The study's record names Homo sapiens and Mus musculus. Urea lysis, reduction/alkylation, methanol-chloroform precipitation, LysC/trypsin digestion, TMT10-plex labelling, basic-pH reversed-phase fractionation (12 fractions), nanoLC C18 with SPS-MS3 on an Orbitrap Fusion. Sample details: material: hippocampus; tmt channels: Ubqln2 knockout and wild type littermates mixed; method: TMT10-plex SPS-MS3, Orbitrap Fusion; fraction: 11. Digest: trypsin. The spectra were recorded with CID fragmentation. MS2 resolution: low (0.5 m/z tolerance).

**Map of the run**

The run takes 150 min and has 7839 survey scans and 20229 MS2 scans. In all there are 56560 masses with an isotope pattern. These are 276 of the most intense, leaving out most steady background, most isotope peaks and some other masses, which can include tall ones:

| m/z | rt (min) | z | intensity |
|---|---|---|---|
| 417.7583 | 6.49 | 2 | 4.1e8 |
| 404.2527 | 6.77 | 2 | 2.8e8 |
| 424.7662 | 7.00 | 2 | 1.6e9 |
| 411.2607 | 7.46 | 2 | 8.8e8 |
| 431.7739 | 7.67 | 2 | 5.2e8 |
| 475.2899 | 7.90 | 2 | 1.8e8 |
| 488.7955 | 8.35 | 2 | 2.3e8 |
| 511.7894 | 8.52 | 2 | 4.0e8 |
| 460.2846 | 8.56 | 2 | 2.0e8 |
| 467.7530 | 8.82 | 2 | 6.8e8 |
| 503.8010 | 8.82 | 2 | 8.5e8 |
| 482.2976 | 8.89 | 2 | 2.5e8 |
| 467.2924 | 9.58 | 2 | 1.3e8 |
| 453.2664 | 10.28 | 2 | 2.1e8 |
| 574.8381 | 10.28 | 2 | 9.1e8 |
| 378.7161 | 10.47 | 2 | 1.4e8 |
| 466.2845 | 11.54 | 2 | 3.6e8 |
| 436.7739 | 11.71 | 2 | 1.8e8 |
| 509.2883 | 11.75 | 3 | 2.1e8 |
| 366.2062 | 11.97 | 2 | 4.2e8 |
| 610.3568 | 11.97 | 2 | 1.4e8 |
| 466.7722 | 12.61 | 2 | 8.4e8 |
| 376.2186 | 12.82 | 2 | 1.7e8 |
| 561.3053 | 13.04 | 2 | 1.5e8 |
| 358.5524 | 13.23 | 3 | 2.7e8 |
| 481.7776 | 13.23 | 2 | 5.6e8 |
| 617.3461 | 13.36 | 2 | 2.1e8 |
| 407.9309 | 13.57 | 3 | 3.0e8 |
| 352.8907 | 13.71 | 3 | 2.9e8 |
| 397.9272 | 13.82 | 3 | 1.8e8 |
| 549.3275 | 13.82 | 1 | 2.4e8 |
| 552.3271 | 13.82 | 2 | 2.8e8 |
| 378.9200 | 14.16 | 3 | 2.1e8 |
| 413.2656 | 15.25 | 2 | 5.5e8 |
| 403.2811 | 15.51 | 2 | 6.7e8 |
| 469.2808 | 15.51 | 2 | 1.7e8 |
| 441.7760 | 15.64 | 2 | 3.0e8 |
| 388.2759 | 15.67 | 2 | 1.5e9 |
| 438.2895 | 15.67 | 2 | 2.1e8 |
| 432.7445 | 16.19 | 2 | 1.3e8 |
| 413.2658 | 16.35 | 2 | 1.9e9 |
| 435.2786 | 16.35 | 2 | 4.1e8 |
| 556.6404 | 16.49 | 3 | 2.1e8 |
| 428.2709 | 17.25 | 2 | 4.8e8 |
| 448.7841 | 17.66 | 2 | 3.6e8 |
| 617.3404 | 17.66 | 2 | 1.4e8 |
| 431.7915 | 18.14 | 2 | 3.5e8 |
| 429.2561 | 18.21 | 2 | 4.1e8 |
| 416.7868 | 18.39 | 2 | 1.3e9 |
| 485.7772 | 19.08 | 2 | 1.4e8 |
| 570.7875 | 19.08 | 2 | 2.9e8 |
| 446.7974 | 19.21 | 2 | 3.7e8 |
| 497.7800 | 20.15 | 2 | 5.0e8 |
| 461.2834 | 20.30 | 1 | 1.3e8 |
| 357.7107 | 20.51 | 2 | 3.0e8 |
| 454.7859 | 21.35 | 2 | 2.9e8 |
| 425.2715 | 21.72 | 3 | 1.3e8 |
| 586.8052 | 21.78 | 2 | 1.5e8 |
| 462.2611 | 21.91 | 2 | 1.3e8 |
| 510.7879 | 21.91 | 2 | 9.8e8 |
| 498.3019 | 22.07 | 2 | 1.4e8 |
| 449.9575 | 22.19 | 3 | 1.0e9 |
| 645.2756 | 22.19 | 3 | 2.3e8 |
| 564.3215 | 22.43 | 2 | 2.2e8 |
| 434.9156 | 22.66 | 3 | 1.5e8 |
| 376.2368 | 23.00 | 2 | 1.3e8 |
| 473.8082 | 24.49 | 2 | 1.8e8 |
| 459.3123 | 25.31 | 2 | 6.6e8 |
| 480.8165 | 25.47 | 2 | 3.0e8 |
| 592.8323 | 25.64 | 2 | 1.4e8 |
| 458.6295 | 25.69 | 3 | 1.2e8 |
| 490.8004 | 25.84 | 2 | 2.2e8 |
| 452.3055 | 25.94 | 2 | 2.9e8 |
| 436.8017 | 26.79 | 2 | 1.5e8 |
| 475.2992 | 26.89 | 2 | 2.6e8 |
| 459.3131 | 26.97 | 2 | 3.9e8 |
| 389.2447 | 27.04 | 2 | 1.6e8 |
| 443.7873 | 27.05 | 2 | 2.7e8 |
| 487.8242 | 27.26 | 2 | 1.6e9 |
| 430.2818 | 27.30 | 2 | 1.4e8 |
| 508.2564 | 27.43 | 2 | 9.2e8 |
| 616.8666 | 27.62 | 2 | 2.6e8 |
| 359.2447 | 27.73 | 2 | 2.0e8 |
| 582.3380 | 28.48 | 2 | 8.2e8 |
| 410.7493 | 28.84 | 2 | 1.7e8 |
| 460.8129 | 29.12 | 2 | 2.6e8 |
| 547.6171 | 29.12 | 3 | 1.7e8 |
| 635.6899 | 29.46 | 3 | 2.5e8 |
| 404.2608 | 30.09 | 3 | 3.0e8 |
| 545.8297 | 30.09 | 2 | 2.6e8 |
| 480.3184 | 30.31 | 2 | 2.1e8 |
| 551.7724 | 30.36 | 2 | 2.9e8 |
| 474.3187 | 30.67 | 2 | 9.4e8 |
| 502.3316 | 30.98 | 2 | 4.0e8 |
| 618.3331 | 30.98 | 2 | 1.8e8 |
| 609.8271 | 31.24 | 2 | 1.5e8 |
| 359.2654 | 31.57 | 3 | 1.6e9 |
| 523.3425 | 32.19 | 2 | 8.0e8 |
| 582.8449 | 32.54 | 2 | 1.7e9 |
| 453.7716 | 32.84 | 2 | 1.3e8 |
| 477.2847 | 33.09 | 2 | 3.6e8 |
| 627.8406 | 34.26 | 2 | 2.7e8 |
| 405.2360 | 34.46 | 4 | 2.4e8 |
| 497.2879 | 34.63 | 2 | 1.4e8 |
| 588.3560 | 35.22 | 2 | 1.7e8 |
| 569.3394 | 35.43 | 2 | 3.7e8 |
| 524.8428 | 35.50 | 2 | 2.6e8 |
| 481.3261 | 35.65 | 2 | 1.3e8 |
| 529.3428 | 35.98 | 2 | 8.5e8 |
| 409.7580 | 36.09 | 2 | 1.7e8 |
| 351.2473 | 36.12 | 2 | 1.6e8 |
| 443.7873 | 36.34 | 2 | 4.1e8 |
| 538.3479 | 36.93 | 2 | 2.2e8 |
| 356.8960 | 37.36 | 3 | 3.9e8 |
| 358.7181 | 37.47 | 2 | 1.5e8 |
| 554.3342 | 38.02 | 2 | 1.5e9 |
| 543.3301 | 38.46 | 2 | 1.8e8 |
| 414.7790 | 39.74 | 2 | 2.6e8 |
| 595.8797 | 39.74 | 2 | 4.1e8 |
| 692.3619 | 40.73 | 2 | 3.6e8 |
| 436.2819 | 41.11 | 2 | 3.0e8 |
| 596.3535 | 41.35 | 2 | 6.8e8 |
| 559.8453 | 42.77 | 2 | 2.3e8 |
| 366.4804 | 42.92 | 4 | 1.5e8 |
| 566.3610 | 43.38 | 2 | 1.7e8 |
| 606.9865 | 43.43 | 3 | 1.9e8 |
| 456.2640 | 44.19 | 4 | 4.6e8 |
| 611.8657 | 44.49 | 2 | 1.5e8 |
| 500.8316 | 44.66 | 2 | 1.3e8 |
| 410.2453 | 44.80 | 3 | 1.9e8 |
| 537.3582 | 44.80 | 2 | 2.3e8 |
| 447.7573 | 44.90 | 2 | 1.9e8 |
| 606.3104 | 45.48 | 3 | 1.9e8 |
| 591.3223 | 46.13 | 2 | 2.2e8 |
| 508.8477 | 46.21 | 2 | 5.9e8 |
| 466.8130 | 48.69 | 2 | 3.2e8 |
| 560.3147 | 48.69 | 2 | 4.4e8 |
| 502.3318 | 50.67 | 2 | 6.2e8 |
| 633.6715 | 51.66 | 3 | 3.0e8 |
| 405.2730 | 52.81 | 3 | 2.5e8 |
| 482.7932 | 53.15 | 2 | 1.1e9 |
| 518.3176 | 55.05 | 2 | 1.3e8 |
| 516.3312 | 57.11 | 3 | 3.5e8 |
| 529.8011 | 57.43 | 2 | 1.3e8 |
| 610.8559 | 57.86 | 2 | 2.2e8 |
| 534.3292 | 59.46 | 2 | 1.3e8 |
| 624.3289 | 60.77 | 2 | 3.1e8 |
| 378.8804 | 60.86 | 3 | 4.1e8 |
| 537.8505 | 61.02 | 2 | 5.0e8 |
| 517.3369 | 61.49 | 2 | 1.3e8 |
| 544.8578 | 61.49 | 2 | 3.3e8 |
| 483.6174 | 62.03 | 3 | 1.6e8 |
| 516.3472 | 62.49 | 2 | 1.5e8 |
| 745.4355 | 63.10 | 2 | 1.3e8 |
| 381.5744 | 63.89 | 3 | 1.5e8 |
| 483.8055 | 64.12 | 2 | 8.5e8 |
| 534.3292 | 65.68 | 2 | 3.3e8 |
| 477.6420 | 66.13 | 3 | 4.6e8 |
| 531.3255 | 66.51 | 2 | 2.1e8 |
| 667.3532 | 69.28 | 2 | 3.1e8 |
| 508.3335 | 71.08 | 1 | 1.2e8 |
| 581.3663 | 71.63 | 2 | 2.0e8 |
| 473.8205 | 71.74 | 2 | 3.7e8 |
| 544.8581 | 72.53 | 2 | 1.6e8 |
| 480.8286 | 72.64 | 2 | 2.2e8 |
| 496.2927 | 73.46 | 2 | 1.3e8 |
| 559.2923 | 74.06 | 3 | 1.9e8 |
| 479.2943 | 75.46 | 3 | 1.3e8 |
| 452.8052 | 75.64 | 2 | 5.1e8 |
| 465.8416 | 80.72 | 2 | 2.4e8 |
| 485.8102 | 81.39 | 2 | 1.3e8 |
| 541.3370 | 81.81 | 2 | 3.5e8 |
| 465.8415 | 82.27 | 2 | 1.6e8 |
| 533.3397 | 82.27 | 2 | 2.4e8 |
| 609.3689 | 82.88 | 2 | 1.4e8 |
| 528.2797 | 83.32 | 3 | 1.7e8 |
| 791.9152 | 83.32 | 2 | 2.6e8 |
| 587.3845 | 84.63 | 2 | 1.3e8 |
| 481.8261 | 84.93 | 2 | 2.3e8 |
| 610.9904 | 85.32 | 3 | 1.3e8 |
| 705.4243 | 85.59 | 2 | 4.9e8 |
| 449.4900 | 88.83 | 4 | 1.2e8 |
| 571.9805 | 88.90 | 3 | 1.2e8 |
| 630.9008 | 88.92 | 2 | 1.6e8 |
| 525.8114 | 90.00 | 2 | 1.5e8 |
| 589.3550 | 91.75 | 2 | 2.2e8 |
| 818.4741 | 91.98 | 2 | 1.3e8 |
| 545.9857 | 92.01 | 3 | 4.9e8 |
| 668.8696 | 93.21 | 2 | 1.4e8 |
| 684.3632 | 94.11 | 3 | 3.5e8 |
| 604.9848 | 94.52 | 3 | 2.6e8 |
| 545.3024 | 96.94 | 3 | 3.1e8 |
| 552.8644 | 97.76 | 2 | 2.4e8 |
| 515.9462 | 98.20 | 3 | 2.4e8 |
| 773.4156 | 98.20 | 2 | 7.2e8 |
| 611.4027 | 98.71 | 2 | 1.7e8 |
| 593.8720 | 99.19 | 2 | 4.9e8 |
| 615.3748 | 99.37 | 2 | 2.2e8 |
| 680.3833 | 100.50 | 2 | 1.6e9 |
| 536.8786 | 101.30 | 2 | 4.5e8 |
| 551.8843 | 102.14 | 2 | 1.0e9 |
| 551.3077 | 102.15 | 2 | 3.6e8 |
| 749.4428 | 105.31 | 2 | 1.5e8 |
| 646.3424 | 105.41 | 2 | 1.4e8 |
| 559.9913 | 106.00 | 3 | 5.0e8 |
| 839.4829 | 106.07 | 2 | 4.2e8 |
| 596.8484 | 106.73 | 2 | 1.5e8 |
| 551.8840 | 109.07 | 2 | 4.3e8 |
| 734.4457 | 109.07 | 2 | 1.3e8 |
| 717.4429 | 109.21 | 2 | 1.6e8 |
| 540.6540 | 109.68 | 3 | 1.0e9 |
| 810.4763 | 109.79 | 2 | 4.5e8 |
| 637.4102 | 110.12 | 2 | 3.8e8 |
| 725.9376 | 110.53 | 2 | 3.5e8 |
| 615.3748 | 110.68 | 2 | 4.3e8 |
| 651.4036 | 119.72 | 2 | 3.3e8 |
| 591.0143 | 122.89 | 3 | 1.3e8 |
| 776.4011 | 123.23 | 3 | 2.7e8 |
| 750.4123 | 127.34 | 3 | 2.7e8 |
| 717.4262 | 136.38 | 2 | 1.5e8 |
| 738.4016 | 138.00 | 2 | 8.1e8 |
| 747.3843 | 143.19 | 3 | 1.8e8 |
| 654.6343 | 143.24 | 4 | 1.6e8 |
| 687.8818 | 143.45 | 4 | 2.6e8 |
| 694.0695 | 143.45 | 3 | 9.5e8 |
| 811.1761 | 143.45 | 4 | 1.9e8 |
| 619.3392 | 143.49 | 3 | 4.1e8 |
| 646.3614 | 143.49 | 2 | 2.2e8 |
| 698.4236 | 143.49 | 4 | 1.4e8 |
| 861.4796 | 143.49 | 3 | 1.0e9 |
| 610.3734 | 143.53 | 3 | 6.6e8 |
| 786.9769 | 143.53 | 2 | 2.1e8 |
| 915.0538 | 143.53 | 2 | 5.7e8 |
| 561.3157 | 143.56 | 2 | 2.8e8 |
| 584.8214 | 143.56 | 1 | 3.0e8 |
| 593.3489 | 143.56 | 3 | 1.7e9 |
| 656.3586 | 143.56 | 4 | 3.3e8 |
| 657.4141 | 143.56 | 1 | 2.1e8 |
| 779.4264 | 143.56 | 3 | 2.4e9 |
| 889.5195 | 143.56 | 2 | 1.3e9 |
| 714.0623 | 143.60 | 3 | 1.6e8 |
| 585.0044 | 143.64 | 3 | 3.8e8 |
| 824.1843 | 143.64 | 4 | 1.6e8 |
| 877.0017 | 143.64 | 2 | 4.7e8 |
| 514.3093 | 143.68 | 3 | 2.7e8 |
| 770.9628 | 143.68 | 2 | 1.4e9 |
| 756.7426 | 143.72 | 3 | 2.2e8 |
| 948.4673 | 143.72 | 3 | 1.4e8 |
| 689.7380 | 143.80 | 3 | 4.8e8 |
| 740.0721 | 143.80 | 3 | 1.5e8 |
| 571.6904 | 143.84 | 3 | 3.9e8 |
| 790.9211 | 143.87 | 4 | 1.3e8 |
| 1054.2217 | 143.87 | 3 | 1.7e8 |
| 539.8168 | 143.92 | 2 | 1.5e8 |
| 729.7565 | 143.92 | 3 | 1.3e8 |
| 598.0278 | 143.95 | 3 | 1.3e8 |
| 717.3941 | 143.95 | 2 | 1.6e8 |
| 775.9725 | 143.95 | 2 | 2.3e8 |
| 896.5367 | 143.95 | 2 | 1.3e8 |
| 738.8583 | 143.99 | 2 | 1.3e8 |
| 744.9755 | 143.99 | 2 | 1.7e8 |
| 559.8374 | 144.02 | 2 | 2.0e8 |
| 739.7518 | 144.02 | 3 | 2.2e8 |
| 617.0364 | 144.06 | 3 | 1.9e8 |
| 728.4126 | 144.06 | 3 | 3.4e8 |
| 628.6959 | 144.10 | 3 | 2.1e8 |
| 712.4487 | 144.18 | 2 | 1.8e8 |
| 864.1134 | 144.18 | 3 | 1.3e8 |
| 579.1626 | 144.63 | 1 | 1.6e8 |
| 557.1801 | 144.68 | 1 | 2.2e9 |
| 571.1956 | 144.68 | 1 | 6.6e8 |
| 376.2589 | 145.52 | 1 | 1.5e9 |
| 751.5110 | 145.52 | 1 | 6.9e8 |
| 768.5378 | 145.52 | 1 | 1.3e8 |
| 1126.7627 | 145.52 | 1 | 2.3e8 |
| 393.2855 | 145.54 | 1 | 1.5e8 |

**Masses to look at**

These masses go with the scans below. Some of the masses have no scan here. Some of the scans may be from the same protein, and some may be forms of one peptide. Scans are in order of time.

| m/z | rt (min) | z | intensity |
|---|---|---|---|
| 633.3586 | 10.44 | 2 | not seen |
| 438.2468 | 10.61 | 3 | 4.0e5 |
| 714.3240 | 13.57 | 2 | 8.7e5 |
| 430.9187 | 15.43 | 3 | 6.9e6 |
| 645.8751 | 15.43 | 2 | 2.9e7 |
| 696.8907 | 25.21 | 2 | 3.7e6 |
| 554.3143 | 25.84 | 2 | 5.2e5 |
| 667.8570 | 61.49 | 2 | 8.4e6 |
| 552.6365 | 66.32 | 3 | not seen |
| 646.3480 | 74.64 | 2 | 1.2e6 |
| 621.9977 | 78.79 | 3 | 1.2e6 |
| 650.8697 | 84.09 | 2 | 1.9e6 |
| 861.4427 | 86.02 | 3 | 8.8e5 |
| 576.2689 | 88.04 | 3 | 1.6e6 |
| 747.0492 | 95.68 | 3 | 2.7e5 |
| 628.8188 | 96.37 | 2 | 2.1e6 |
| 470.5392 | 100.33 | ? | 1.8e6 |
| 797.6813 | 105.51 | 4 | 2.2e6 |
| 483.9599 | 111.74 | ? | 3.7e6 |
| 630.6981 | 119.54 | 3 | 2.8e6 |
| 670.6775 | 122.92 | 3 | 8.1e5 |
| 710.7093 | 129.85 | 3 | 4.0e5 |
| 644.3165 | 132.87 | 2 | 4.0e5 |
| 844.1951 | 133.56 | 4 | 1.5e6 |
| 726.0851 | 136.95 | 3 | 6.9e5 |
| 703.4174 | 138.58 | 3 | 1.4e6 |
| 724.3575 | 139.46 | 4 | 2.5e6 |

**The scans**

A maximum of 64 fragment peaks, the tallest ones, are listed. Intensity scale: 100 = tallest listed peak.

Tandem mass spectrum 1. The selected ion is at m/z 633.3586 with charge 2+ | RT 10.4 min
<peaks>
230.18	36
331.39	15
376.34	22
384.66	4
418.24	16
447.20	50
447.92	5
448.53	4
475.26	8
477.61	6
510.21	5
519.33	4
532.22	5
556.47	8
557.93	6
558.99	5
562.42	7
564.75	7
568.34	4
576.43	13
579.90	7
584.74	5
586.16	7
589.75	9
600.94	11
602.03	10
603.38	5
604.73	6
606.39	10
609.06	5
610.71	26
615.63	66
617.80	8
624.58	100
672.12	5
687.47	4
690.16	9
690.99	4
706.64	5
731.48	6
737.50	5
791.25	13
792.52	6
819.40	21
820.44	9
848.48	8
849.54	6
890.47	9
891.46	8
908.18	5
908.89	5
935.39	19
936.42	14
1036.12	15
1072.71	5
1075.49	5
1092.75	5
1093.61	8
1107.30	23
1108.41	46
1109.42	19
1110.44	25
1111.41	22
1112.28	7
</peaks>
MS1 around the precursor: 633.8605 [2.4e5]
Ion assignments: 376.34 is y1; 576.43 is y3; 791.25 is y5; 848.48 is y6; 935.39 is y7; 331.39 is b1; 418.24 is b2; 475.26 is b3; 562.42 is b4; 690.16 is b5; 819.40 is b6; 890.47 is b7; 687.47 is y4-NH3; 447.20 is y2 or a3; 624.58 is precursor-H2O^2; 690.99 is b5 iso1; 820.44 is b6 iso1; 936.42 is y7 iso1
Possible sequences:
1. (tmt)-TSGSQEAK(tmt) - 99%

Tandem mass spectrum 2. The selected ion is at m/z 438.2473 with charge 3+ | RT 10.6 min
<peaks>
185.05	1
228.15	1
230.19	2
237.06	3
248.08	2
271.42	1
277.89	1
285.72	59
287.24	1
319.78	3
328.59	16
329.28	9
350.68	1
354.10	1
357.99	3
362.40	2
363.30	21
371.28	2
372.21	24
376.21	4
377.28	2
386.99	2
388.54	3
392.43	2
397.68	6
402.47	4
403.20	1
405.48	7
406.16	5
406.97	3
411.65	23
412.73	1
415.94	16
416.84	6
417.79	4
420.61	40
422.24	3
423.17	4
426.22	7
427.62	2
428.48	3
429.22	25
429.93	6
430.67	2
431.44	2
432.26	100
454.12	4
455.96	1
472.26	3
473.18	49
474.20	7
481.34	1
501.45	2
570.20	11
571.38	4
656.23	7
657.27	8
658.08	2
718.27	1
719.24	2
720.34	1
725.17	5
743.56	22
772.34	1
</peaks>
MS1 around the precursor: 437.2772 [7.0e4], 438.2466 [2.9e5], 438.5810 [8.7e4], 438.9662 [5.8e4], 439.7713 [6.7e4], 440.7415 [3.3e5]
Ion assignments: 376.21 is y1; 473.18 is y2; 237.06 is y2^2; 570.20 is y3; 285.72 is y3^2; 657.27 is y4; 329.28 is y4^2; 454.12 is b2; 656.23 is b4; 328.59 is b4^2; 372.21 is b5^2; 420.61 is b6^2; 725.17 is b5-H2O; 363.30 is b5-H2O^2; 411.65 is b6-H2O^2; 426.22 is a2; 432.26 is precursor-H2O^3; 474.20 is y2 iso1; 571.38 is y3 iso1; 658.08 is y4 iso1
Possible sequences:
1. (tmt)-SHSDSPPK(tmt) - 99%

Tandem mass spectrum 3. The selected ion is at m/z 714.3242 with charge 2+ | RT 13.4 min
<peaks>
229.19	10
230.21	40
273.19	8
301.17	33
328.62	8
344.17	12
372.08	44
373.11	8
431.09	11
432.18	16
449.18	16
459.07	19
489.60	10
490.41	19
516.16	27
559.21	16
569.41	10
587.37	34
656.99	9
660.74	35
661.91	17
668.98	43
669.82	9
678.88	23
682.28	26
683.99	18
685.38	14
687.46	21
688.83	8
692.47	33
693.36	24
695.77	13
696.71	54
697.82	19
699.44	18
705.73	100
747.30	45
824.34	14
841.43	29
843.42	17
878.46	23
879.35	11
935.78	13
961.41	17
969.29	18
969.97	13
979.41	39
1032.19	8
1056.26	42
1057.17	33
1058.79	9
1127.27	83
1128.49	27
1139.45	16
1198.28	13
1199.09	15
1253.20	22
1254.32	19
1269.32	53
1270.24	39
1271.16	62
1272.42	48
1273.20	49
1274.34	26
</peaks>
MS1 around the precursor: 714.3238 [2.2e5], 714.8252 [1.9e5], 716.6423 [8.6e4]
Ion assignments: 449.18 is y3; 841.43 is y6; 969.29 is y8; 1056.26 is y9; 1127.27 is y10; 301.17 is b1; 372.08 is b2; 459.07 is b3; 516.16 is b4; 587.37 is b5; 747.30 is b6; 878.46 is b7; 979.41 is b8; 1139.45 is b9; 432.18 is y3-NH3; 569.41 is b5-H2O; 961.41 is b8-H2O; 273.19 is a1; 344.17 is a2; 431.09 is y3-H2O or a3; 373.11 is b2 iso1; 879.35 is b7 iso1; 1057.17 is y9 iso1
Possible sequences:
1. (tmt)-AASGAC(cam)MTC(cam)NR - 99%

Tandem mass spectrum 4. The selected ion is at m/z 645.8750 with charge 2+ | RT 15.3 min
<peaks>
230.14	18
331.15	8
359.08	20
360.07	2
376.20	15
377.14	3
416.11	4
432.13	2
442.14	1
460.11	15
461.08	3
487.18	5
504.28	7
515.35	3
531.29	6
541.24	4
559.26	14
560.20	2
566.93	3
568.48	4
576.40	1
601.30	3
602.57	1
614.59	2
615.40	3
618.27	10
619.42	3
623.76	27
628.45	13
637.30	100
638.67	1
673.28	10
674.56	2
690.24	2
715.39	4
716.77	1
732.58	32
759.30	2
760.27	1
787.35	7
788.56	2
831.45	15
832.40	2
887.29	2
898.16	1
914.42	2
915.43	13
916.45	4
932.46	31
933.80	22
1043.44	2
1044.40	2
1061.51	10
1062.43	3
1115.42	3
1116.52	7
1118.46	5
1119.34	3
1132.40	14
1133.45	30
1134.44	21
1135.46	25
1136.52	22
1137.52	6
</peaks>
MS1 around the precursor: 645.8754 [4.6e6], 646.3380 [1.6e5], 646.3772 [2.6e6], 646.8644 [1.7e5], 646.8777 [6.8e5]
Ion assignments: 376.20 is y1; 504.28 is y2; 618.27 is y3; 732.58 is y4; 831.45 is y5; 416.11 is y5^2; 932.46 is y6; 359.08 is b1; 460.11 is b2; 559.26 is b3; 673.28 is b4; 787.35 is b5; 915.43 is b6; 487.18 is y2-NH3; 601.30 is y3-NH3; 715.39 is y4-NH3; 914.42 is y6-H2O; 442.14 is b2-H2O; 541.24 is b3-H2O; 331.15 is a1; 432.13 is a2; 531.29 is a3; 637.30 is precursor-H2O^2; 360.07 is b1 iso1; 377.14 is y1 iso1; 461.08 is b2 iso1; 560.20 is b3 iso1; 619.42 is y3 iso1; 832.40 is y5 iso1; 916.45 is b6 iso1
Possible sequences:
1. (tmt)-ETVNNQK(tmt) - 99%

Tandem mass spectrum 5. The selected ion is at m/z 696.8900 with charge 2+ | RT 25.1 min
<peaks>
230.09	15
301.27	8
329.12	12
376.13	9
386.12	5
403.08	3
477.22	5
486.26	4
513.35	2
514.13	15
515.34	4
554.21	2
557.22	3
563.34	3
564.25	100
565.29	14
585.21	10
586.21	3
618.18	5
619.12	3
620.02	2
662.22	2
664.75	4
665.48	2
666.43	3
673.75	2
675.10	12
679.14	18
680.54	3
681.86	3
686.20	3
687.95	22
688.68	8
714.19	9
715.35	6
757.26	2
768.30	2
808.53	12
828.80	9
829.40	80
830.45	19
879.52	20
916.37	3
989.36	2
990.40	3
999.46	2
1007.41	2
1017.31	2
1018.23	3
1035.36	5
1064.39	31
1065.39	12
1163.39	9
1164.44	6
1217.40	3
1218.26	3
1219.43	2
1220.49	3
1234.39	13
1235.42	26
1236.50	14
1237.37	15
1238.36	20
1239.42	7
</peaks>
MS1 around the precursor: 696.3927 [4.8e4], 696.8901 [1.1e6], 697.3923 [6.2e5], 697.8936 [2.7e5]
Ion assignments: 376.13 is y1; 477.22 is y2; 564.25 is y3; 679.14 is y4; 808.53 is y5; 879.52 is y6; 1064.39 is y8; 329.12 is b1; 386.12 is b2; 514.13 is b3; 585.21 is b4; 714.19 is b5; 829.40 is b6; 916.37 is b7; 1017.31 is b8; 990.40 is y7-NH3; 999.46 is b8-H2O; 301.27 is a1; 486.26 is a3; 557.22 is a4; 686.20 is a5; 687.95 is precursor-H2O^2; 688.68 is precursor-NH3^2; 565.29 is y3 iso1; 586.21 is b4 iso1; 830.45 is b6 iso1; 1065.39 is y8 iso1
Possible sequences:
1. (tmt)-VGQAEDSTK(tmt) - 99%

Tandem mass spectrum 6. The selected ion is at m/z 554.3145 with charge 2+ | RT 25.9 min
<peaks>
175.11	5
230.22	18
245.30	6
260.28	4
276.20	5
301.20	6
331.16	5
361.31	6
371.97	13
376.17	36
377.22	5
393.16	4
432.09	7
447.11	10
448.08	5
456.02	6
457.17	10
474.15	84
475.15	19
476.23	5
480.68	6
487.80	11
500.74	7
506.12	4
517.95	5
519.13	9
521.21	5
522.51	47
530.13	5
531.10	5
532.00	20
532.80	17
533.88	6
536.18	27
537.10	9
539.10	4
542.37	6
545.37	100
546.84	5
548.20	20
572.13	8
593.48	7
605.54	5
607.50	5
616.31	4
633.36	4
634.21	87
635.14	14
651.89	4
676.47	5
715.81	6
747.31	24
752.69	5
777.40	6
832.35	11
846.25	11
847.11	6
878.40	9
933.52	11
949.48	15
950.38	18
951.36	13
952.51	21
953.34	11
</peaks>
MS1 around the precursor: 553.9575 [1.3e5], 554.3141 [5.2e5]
Ion assignments: 175.11 is y1; 361.31 is y3; 474.15 is y4; 777.40 is y7; 331.16 is b1; 432.09 is b2; 519.13 is b3; 634.21 is b4; 747.31 is b5; 846.25 is b6; 933.52 is b7; 457.17 is y4-NH3; 572.13 is y5-NH3; 616.31 is b4-H2O; 545.37 is precursor-H2O^2; 475.15 is y4 iso1; 635.14 is b4 iso1; 847.11 is b6 iso1
Possible sequences:
1. (tmt)-TTSDLVSR - 99%

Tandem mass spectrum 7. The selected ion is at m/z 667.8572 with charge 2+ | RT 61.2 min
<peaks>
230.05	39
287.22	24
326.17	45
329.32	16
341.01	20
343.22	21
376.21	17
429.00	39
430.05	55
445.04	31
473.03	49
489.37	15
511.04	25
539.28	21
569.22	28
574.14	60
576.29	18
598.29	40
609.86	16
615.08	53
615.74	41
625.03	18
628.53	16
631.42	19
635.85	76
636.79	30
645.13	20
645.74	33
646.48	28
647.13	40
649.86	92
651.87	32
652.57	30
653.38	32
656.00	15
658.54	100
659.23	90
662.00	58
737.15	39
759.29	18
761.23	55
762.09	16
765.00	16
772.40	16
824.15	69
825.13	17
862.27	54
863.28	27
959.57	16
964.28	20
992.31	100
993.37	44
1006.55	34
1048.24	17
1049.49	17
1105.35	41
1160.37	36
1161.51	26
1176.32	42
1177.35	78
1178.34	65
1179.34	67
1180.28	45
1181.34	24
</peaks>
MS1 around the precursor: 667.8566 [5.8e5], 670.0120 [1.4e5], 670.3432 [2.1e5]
Ion assignments: 511.04 is y5; 598.29 is y6; 761.23 is y7; 862.27 is y8; 1048.24 is y9; 473.03 is b2; 574.14 is b3; 737.15 is b4; 824.15 is b5; 992.31 is b7; 1160.37 is b9; 445.04 is a2; 658.54 is precursor-H2O^2; 762.09 is y7 iso1; 825.13 is b5 iso1; 863.28 is y8 iso1; 993.37 is b7 iso1; 1161.51 is b9 iso1
Possible sequences:
1. (tmt)-GWTYSPAPAR - 99%

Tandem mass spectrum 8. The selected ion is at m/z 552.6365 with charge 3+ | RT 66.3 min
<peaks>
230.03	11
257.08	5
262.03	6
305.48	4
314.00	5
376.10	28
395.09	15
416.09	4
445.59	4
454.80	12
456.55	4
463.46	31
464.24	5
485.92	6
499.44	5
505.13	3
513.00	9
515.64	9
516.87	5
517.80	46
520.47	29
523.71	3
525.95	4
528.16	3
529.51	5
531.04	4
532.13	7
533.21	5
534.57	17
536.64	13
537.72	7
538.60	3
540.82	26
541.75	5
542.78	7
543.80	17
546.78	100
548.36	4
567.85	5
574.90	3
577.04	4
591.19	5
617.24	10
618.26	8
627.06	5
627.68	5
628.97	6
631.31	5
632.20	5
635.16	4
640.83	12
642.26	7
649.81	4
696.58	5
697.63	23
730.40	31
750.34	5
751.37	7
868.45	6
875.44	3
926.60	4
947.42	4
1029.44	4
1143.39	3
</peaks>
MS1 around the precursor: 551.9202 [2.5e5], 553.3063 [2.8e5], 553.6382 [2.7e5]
Ion assignments: 376.10 is y1; 463.46 is y6^2; 520.47 is y7^2; 416.09 is b1; 617.24 is b3; 730.40 is b4; 1029.44 is b7; 515.64 is b7^2; 1143.39 is b8; 640.83 is b9^2; 454.80 is y6-H2O^2; 513.00 is y2 or b2-NH3; 546.78 is precursor-H2O^3
Possible sequences:
1. (tmt)-WNSLPSDNHK(tmt) - 95%

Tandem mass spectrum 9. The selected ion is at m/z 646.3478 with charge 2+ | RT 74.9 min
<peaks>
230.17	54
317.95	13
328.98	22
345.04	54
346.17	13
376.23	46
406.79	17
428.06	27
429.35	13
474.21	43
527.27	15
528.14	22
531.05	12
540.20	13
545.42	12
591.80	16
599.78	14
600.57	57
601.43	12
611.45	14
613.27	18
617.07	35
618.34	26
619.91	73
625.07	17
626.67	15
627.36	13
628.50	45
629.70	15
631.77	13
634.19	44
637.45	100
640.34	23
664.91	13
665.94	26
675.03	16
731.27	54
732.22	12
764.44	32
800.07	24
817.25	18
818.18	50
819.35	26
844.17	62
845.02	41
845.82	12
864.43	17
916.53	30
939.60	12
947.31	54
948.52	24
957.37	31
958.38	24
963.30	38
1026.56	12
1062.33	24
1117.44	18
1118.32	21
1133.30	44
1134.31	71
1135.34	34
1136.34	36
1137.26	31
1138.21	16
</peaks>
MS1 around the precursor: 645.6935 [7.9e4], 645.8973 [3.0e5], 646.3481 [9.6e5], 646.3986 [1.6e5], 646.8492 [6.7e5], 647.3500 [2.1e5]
Ion assignments: 818.18 is y7; 947.31 is y8; 345.04 is b1; 531.05 is b3; 731.27 is b5; 844.17 is b6; 957.37 is b7; 1117.44 is b8; 317.95 is y2-NH3; 474.21 is y8^2 or b2; 637.45 is precursor-H2O^2; 732.22 is b5 iso1; 819.35 is y7 iso1; 845.02 is b6 iso1; 958.38 is b7 iso1
Possible sequences:
1. (tmt)-DEGSLLLC(cam)R - 99%

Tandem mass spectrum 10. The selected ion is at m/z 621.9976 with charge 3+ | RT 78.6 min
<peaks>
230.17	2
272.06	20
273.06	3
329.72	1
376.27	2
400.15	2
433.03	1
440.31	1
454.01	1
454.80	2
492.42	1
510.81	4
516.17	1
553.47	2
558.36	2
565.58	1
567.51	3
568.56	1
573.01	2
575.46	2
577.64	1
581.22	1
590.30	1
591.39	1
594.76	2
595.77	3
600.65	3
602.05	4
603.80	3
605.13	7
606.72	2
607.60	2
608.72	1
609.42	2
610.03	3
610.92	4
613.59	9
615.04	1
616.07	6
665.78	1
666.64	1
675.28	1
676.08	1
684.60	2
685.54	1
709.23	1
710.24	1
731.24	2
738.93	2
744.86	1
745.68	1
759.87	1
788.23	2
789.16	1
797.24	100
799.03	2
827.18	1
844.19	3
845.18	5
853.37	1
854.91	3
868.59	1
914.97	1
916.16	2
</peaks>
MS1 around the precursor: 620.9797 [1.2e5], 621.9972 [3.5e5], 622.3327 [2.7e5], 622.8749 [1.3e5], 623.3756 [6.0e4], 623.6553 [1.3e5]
Ion assignments: 272.06 is y2; 738.93 is y13^2; 510.81 is b8^2; 610.92 is b10^2; 797.24 is b13^2
Possible sequences:
1. (tmt)-ASPEVGHLLSQEDPR - 95%

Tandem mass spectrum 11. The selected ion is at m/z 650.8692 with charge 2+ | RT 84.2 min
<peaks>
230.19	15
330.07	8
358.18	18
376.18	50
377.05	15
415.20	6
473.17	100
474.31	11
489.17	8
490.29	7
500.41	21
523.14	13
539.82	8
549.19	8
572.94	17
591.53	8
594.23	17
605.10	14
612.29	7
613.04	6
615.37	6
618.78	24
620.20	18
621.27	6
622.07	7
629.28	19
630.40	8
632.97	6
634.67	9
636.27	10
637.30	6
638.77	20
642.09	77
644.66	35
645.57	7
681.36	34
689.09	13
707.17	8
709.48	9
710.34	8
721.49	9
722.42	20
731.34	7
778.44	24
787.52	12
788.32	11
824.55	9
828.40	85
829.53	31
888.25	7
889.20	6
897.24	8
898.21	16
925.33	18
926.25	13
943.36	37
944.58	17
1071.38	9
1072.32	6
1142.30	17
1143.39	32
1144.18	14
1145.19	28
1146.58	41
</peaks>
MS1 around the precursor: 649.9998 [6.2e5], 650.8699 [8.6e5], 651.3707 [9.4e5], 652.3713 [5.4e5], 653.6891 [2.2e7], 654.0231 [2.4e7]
Ion assignments: 376.18 is y1; 523.14 is y2; 594.23 is y3; 681.36 is y4; 828.40 is y5; 415.20 is y5^2; 943.36 is y6; 358.18 is b1; 473.17 is b2; 620.20 is b3; 707.17 is b4; 778.44 is b5; 925.33 is b6; 330.07 is a1; 642.09 is precursor-H2O^2; 377.05 is y1 iso1; 474.31 is b2 iso1; 621.27 is b3 iso1; 829.53 is y5 iso1; 926.25 is b6 iso1
Possible sequences:
1. (tmt)-QDFSAFK(tmt) - 99%

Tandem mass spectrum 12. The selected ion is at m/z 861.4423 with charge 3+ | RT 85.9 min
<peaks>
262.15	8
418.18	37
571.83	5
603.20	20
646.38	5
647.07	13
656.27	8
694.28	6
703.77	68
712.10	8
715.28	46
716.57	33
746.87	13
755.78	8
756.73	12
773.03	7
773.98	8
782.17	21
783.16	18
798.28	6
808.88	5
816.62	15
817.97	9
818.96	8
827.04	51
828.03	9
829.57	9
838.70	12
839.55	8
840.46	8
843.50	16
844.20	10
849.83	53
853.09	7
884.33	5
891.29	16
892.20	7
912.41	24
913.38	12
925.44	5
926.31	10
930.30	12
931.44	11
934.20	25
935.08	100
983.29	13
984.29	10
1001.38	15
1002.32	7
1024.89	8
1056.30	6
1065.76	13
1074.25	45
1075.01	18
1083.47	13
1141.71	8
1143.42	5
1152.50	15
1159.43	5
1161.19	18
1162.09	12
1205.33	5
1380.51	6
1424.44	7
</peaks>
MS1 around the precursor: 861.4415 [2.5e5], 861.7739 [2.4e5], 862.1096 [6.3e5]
Ion assignments: 262.15 is y2; 418.18 is y4; 715.28 is y7; 816.62 is y8; 930.30 is y9; 1001.38 is y10; 1159.43 is y12; 1141.71 is y24^2; 891.29 is b7; 1152.50 is b10; 656.27 is b12^2; 755.78 is b14^2; 827.04 is b16^2; 1083.47 is b21^2; 1161.19 is b23^2; 798.28 is y8-H2O; 912.41 is y9-H2O; 746.87 is b14-H2O^2; 817.97 is b16-H2O^2; 925.44 is b18-H2O^2; 1074.25 is b21-H2O^2; 983.29 is b19^2 or y10-H2O; 892.20 is b7 iso1; 913.38 is y9-H2O iso1; 1002.32 is y10 iso1
Possible sequences:
1. (tmt)-AESSSSISSSASLSAANTPTVGVSR - 90%

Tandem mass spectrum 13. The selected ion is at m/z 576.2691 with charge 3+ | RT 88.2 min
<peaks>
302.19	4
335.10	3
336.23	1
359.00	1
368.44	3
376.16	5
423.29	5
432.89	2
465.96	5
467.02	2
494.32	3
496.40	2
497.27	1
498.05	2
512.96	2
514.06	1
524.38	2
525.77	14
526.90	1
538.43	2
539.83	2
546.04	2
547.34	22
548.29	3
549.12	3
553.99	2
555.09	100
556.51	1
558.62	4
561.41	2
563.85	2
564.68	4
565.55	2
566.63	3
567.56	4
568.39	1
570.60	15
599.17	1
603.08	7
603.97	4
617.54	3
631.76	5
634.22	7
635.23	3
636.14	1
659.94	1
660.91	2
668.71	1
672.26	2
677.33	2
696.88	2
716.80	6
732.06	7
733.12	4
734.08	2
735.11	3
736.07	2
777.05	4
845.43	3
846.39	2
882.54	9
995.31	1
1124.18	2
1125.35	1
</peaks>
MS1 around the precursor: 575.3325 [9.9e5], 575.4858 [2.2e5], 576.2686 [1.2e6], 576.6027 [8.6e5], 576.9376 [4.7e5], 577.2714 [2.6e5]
Ion assignments: 335.10 is y2; 465.96 is y3; 603.08 is y4; 302.19 is y4^2; 732.06 is y5; 845.43 is y6; 423.29 is y6^2; 547.34 is y8^2; 634.22 is b4; 735.11 is b5; 882.54 is b6; 696.88 is b10^2; 570.60 is precursor-H2O^3; 467.02 is y3 iso1; 635.23 is b4 iso1; 733.12 is y5 iso1; 846.39 is y6 iso1
Possible sequences:
1. (tmt)-AM(ox)ADTFLEHMC(cam)R - 99%

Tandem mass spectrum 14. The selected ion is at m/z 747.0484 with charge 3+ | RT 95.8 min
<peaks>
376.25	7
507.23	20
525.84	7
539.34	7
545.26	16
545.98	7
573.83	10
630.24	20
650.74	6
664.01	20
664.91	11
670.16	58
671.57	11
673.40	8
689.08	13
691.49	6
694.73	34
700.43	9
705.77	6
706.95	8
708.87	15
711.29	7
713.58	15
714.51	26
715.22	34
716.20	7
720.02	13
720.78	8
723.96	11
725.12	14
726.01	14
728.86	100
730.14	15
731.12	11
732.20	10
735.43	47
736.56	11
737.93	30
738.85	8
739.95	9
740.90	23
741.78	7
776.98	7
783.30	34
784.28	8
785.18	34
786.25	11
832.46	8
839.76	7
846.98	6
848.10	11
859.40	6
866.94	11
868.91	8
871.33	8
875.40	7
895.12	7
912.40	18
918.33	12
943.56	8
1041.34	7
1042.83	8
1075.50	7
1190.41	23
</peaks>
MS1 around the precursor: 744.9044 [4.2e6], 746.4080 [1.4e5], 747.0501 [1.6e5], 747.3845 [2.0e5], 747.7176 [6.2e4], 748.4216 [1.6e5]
Ion assignments: 376.25 is y1; 507.23 is y2; 670.16 is y3; 783.30 is y4; 912.40 is y5; 848.10 is y13^2; 545.26 is b3; 673.40 is b5; 859.40 is b7; 1075.50 is b9; 1190.41 is b10; 728.86 is b12^2; 785.18 is b13^2; 866.94 is b14^2; 784.28 is y4 iso1
Possible sequences:
1. (tmt)-SLDGASVSEN(deam)HEIYMK(tmt) - 95%

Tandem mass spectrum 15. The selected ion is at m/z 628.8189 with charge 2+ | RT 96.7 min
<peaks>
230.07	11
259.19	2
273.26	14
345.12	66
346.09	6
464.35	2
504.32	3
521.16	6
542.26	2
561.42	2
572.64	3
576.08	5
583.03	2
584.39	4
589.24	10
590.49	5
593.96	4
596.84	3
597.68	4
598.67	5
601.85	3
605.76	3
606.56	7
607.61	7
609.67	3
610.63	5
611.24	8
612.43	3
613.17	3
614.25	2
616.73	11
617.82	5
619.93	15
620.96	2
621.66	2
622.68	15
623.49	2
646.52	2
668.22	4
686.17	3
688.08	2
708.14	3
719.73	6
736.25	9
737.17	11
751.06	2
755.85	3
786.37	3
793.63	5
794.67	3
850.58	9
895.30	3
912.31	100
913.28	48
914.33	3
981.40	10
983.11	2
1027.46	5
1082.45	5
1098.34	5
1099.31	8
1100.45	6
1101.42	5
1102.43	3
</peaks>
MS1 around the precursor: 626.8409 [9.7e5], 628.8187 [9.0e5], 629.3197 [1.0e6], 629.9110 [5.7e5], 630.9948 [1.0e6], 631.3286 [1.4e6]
Ion assignments: 521.16 is y5; 668.22 is y6; 912.31 is y8; 345.12 is b1; 589.24 is b3; 736.25 is b4; 981.40 is b7; 1082.45 is b8; 895.30 is y8-NH3; 619.93 is precursor-H2O^2; 913.28 is y8 iso1
Possible sequences:
1. (tmt)-DPFFGGMTR - 99%

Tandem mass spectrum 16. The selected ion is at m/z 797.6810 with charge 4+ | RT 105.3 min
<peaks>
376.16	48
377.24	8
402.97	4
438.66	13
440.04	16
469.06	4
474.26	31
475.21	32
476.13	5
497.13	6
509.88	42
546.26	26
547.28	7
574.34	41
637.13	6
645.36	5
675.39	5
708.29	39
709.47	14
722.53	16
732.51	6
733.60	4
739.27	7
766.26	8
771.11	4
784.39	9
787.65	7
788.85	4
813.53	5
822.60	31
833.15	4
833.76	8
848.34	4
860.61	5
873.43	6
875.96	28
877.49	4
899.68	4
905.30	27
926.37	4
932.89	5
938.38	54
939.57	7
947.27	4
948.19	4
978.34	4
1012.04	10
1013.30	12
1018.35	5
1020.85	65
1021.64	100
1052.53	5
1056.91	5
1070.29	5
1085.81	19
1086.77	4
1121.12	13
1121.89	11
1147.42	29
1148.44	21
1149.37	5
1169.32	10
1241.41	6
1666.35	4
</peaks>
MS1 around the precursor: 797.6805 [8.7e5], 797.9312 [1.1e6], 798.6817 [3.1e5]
Ion assignments: 376.16 is y1; 475.21 is y2; 546.26 is y3; 645.36 is y4; 732.51 is y5; 1020.85 is y19^2; 1085.81 is y20^2; 1121.12 is y21^2; 469.06 is b3; 637.13 is b5; 708.29 is b6; 438.66 is b8^2; 474.26 is b9^2; 1018.35 is b10; 509.88 is b10^2; 574.34 is b11^2; 722.53 is b14^2; 822.60 is b16^2; 1013.30 is b21^2; 1012.04 is y19-H2O^2; 932.89 is b19-H2O^2; 1147.42 is b11 or y22-H2O^2; 377.24 is y1 iso1; 476.13 is y2 iso1; 547.28 is y3 iso1; 709.47 is b6 iso1
Possible sequences:
1. (tmt)-APAPAAPAAAEPQAEAPAAAASSEQSVAVK(tmt) - 90%

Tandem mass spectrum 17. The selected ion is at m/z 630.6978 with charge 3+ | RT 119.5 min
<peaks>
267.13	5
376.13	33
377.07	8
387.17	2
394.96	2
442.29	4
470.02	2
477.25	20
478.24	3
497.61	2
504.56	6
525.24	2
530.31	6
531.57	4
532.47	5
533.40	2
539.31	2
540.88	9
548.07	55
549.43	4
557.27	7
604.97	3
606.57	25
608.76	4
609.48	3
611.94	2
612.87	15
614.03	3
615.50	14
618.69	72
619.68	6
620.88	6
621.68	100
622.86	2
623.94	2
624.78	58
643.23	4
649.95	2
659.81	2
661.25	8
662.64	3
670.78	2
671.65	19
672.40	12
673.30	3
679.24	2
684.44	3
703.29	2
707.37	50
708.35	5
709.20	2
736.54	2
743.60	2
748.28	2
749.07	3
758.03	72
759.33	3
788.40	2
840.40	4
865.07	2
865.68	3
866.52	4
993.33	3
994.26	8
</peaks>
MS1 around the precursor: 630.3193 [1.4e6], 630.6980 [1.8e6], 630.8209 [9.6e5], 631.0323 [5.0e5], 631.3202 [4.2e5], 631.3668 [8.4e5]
Ion assignments: 376.13 is y1; 477.25 is y2; 661.25 is y4; 442.29 is b2; 615.50 is b10^2; 671.65 is b11^2; 707.37 is b12^2; 758.03 is b13^2; 530.31 is y3-H2O; 540.88 is b9-H2O^2; 548.07 is y3 or y8^2; 624.78 is precursor-H2O^3; 377.07 is y1 iso1; 478.24 is y2 iso1
Possible sequences:
1. (tmt)-VIPQGADSTMLATK(tmt) - 99%

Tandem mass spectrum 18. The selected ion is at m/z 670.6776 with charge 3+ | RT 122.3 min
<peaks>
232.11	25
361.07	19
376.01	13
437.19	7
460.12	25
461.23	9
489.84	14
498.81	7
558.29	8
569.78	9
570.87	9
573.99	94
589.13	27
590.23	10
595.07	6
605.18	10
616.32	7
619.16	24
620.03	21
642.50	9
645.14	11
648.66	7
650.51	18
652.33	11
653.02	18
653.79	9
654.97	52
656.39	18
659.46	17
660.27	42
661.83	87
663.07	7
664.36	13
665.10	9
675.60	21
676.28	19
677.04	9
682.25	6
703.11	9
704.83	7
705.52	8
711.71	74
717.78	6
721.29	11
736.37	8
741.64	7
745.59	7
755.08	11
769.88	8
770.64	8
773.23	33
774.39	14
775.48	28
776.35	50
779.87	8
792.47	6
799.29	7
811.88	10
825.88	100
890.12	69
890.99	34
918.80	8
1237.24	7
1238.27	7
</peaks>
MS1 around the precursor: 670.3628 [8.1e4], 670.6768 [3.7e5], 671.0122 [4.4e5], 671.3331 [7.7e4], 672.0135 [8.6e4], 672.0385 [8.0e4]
Ion assignments: 232.11 is y2; 361.07 is y3; 460.12 is y4; 589.13 is y5; 660.27 is y6; 773.23 is y7; 437.19 is y8^2; 645.14 is y11^2; 558.29 is b3; 721.29 is b4; 489.84 is b6^2; 569.78 is b7^2; 619.16 is b8^2; 675.60 is b9^2; 711.71 is b10^2; 776.35 is b11^2; 825.88 is b12^2; 890.12 is b13^2; 717.78 is y12-H2O^2; 461.23 is y4 iso1; 590.23 is y5 iso1; 774.39 is y7 iso1
Possible sequences:
1. (tmt)-SQLYQEC(cam)VLAEVEGR - 99%

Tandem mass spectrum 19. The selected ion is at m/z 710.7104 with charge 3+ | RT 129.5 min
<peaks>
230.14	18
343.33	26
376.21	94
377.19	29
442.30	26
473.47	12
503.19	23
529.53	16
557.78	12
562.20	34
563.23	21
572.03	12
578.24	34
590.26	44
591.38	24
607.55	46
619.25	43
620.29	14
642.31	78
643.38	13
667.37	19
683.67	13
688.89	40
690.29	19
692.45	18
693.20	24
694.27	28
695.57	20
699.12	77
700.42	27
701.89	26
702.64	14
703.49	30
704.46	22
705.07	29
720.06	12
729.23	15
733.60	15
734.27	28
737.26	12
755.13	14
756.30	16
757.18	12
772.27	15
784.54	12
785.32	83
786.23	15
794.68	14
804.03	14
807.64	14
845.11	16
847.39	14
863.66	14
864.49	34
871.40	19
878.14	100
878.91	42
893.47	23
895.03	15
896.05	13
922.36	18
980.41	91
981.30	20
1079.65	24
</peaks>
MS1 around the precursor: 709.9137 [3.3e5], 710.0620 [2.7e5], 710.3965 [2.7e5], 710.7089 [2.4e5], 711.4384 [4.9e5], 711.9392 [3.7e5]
Ion assignments: 376.21 is y1; 562.20 is y2; 619.25 is y3; 734.27 is y4; 847.39 is y5; 893.47 is y14^2; 503.19 is b3; 590.26 is b4; 578.24 is b9^2; 642.31 is b10^2; 699.12 is b11^2; 785.32 is b13^2; 878.14 is b14^2; 756.30 is b12^2 or a6; 377.19 is y1 iso1; 620.29 is y3 iso1
Possible sequences:
1. (tmt)-DSASPPEQLELDGWK(tmt) - 99%

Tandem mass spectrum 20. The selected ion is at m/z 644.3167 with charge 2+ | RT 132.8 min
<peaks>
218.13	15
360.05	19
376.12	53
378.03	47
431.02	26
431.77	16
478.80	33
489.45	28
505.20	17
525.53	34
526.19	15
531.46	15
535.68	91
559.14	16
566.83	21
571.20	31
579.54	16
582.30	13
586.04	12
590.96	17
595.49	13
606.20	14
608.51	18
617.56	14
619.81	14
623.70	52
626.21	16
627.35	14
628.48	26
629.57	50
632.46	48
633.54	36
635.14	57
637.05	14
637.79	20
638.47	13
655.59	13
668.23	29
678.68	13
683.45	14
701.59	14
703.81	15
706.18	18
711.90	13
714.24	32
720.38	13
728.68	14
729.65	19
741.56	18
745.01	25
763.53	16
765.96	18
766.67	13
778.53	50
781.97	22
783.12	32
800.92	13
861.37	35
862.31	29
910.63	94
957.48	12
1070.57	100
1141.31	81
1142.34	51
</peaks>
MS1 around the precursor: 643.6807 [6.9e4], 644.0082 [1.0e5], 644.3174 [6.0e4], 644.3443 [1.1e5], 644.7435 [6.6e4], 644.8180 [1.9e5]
Ion assignments: 218.13 is y2; 378.03 is y3; 525.53 is y4; 582.30 is y5; 559.14 is b3; 763.53 is b5; 910.63 is b6; 1070.57 is b7; 531.46 is a3; 635.14 is precursor-H2O^2
Possible sequences:
1. (tmt)-LTDFGFC(cam)AQ - 99%

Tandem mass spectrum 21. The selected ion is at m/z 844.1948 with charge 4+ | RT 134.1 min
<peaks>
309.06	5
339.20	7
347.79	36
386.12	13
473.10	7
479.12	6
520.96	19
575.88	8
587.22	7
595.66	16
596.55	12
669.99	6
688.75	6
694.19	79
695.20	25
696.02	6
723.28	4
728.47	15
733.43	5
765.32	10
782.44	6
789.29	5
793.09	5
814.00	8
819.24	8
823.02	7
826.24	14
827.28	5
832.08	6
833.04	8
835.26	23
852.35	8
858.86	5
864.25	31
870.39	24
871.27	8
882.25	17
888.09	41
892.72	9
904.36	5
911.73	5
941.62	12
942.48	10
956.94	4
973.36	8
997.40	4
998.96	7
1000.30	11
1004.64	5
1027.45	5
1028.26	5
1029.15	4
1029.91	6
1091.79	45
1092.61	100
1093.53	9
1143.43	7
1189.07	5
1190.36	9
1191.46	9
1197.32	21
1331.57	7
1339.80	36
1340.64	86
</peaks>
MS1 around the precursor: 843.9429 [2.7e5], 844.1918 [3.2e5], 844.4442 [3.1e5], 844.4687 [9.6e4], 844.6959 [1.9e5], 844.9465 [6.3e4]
Ion assignments: 386.12 is y3; 694.19 is y6; 347.79 is y6^2; 765.32 is y7; 852.35 is y8; 1190.36 is y11; 595.66 is y11^2; 688.75 is y13^2; 473.10 is b3; 587.22 is b4; 669.99 is b9^2; 892.72 is b12^2; 998.96 is b14^2; 1027.45 is b15^2; 1091.79 is b16^2; 1197.32 is b18^2; 1340.64 is b21^2; 835.26 is y8-NH3; 695.20 is y6 iso1
Possible sequences:
1. (tmt)-AN(deam)GNPK(tmt)PTVQWMVNGEPLQSAPPNPNR at M+1 - 55%
2. (tmt)-ANGNPK(tmt)PTVQWMVN(deam)GEPLQSAPPNPNR at M+1 - 30%

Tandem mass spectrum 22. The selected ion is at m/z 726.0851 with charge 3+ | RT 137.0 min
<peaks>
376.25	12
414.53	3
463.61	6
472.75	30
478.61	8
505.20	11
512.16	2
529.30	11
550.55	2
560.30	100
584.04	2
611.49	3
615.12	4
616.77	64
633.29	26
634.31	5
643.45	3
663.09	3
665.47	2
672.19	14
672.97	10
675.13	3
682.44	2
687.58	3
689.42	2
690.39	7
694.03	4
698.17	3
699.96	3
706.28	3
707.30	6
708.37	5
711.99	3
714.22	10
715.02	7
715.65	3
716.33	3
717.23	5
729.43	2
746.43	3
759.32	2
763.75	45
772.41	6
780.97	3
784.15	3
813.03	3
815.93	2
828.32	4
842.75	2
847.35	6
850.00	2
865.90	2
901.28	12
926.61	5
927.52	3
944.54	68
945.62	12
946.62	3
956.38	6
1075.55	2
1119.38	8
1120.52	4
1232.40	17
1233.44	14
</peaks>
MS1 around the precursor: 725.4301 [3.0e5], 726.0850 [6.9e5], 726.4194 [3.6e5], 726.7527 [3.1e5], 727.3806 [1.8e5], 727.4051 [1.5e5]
Ion assignments: 376.25 is y1; 505.20 is y2; 633.29 is y3; 746.43 is y4; 847.35 is y5; 944.54 is y6; 472.75 is y6^2; 828.32 is b6; 956.38 is b7; 1119.38 is b8; 560.30 is b8^2; 1232.40 is b9; 616.77 is b9^2; 512.16 is b3-NH3; 763.75 is b12-H2O^2; 529.30 is y7^2 or b3; 901.28 is b14^2 or y14-H2O^2; 634.31 is y3 iso1; 945.62 is y6 iso1; 1120.52 is b8 iso1; 1233.44 is b9 iso1
Possible sequences:
1. (tmt)-QNGTVVQYLPTLQEK(tmt) - 99%

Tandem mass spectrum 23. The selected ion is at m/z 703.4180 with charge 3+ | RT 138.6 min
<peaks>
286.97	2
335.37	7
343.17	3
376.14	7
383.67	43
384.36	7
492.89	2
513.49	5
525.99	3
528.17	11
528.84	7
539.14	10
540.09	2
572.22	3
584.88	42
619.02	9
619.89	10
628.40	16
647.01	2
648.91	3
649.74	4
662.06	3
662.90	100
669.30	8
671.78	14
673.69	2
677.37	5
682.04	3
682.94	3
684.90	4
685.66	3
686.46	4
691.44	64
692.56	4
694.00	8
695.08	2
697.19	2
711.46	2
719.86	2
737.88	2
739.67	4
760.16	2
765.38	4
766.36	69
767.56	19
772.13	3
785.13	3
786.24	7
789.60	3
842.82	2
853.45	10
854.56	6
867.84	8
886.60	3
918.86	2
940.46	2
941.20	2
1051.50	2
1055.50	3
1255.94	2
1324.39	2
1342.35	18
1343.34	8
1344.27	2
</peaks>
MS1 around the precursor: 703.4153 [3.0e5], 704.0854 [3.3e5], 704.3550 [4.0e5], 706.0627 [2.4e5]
Ion assignments: 376.14 is y1; 572.22 is y3; 669.30 is y4; 766.36 is y5; 383.67 is y5^2; 853.45 is y6; 940.46 is y7; 343.17 is b1; 1055.50 is b9; 528.17 is b9^2; 584.88 is b10^2; 628.40 is b11^2; 671.78 is b12^2; 662.90 is b12-H2O^2; 619.02 is y10^2 or b11-H2O^2; 767.56 is y5 iso1; 854.56 is y6 iso1
Possible sequences:
1. (tmt)-LPAGSSELALSSPPPVK(tmt) - 99%

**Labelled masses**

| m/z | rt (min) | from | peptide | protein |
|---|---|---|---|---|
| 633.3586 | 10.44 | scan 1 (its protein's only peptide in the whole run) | (tmt)-TSGSQEAK(tmt) | Dpy19l4 (rests on one peptide) |
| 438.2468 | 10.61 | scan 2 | (tmt)-SHSDSPPK(tmt) | Nek1 |
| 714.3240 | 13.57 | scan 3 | (tmt)-AASGAC(cam)MTC(cam)NR | Mllt6 |
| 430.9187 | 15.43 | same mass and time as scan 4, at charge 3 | (tmt)-ETVNNQK(tmt) | Pak3 |
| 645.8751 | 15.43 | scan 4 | (tmt)-ETVNNQK(tmt) | Pak3 |
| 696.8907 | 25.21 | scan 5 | (tmt)-VGQAEDSTK(tmt) | Nup214 |
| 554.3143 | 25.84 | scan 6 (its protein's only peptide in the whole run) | (tmt)-TTSDLVSR | Samtor (rests on one peptide) |
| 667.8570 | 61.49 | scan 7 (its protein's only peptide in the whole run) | (tmt)-GWTYSPAPAR | Ildr2 (rests on one peptide) |
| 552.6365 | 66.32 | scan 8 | (tmt)-WNSLPSDNHK(tmt) | Tomm34 |
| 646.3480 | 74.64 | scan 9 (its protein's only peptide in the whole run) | (tmt)-DEGSLLLC(cam)R | Ptpdc1 (rests on one peptide) |
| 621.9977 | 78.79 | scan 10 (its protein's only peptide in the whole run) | (tmt)-ASPEVGHLLSQEDPR | Aatk (rests on one peptide) |
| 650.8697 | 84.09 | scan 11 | (tmt)-QDFSAFK(tmt) | Cnnm2 |
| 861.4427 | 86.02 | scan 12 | (tmt)-AESSSSISSSASLSAANTPTVGVSR | Fcho2 |
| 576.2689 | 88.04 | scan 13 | (tmt)-AM(ox)ADTFLEHMC(cam)R | Pkm |
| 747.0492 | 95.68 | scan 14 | (tmt)-SLDGASVSEN(deam)HEIYMK(tmt) | Epb41l3 |
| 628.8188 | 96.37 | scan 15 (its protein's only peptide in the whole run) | (tmt)-DPFFGGMTR | Hax1 (rests on one peptide) |
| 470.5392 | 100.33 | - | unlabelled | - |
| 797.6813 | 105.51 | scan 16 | (tmt)-APAPAAPAAAEPQAEAPAAAASSEQSVAVK(tmt) | Basp1 |
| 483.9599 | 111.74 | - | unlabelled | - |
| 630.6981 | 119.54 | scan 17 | (tmt)-VIPQGADSTMLATK(tmt) | Nup214 |
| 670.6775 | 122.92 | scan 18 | (tmt)-SQLYQEC(cam)VLAEVEGR | Rgs12 |
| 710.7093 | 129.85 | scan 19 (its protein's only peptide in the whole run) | (tmt)-DSASPPEQLELDGWK(tmt) | Trmt10c (rests on one peptide) |
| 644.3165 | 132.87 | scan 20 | (tmt)-LTDFGFC(cam)AQ | Pak3 (or a close relative) |
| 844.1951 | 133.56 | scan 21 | (tmt)-AN(deam)GNPK(tmt)PTVQWMVNGEPLQSAPPNPNR at M+1 (uncertain) | Nfasc |
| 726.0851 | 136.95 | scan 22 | (tmt)-QNGTVVQYLPTLQEK(tmt) | Nup214 |
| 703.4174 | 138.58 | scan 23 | (tmt)-LPAGSSELALSSPPPVK(tmt) | Rgs12 |
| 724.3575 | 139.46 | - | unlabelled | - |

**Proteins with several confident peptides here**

- Scans 4 and 20: 2 peptides of Serine/threonine-protein kinase PAK 3 (Pak3, Q61036). These scans cover residues 145-151 and 418-426 of its 559 residues. 1 of the peptides could also come from a close relative.
- Scans 5, 17 and 22: 3 peptides of Nuclear pore complex protein Nup214 (Nup214, Q80U93). These scans cover residues 212-226, 1066-1079 and 1351-1359 of its 2085 residues.
- Scans 18 and 23: 2 peptides of Regulator of G-protein signaling 12 (Rgs12, Q8CGE9). These scans cover residues 825-839 and 1222-1238 of its 1381 residues.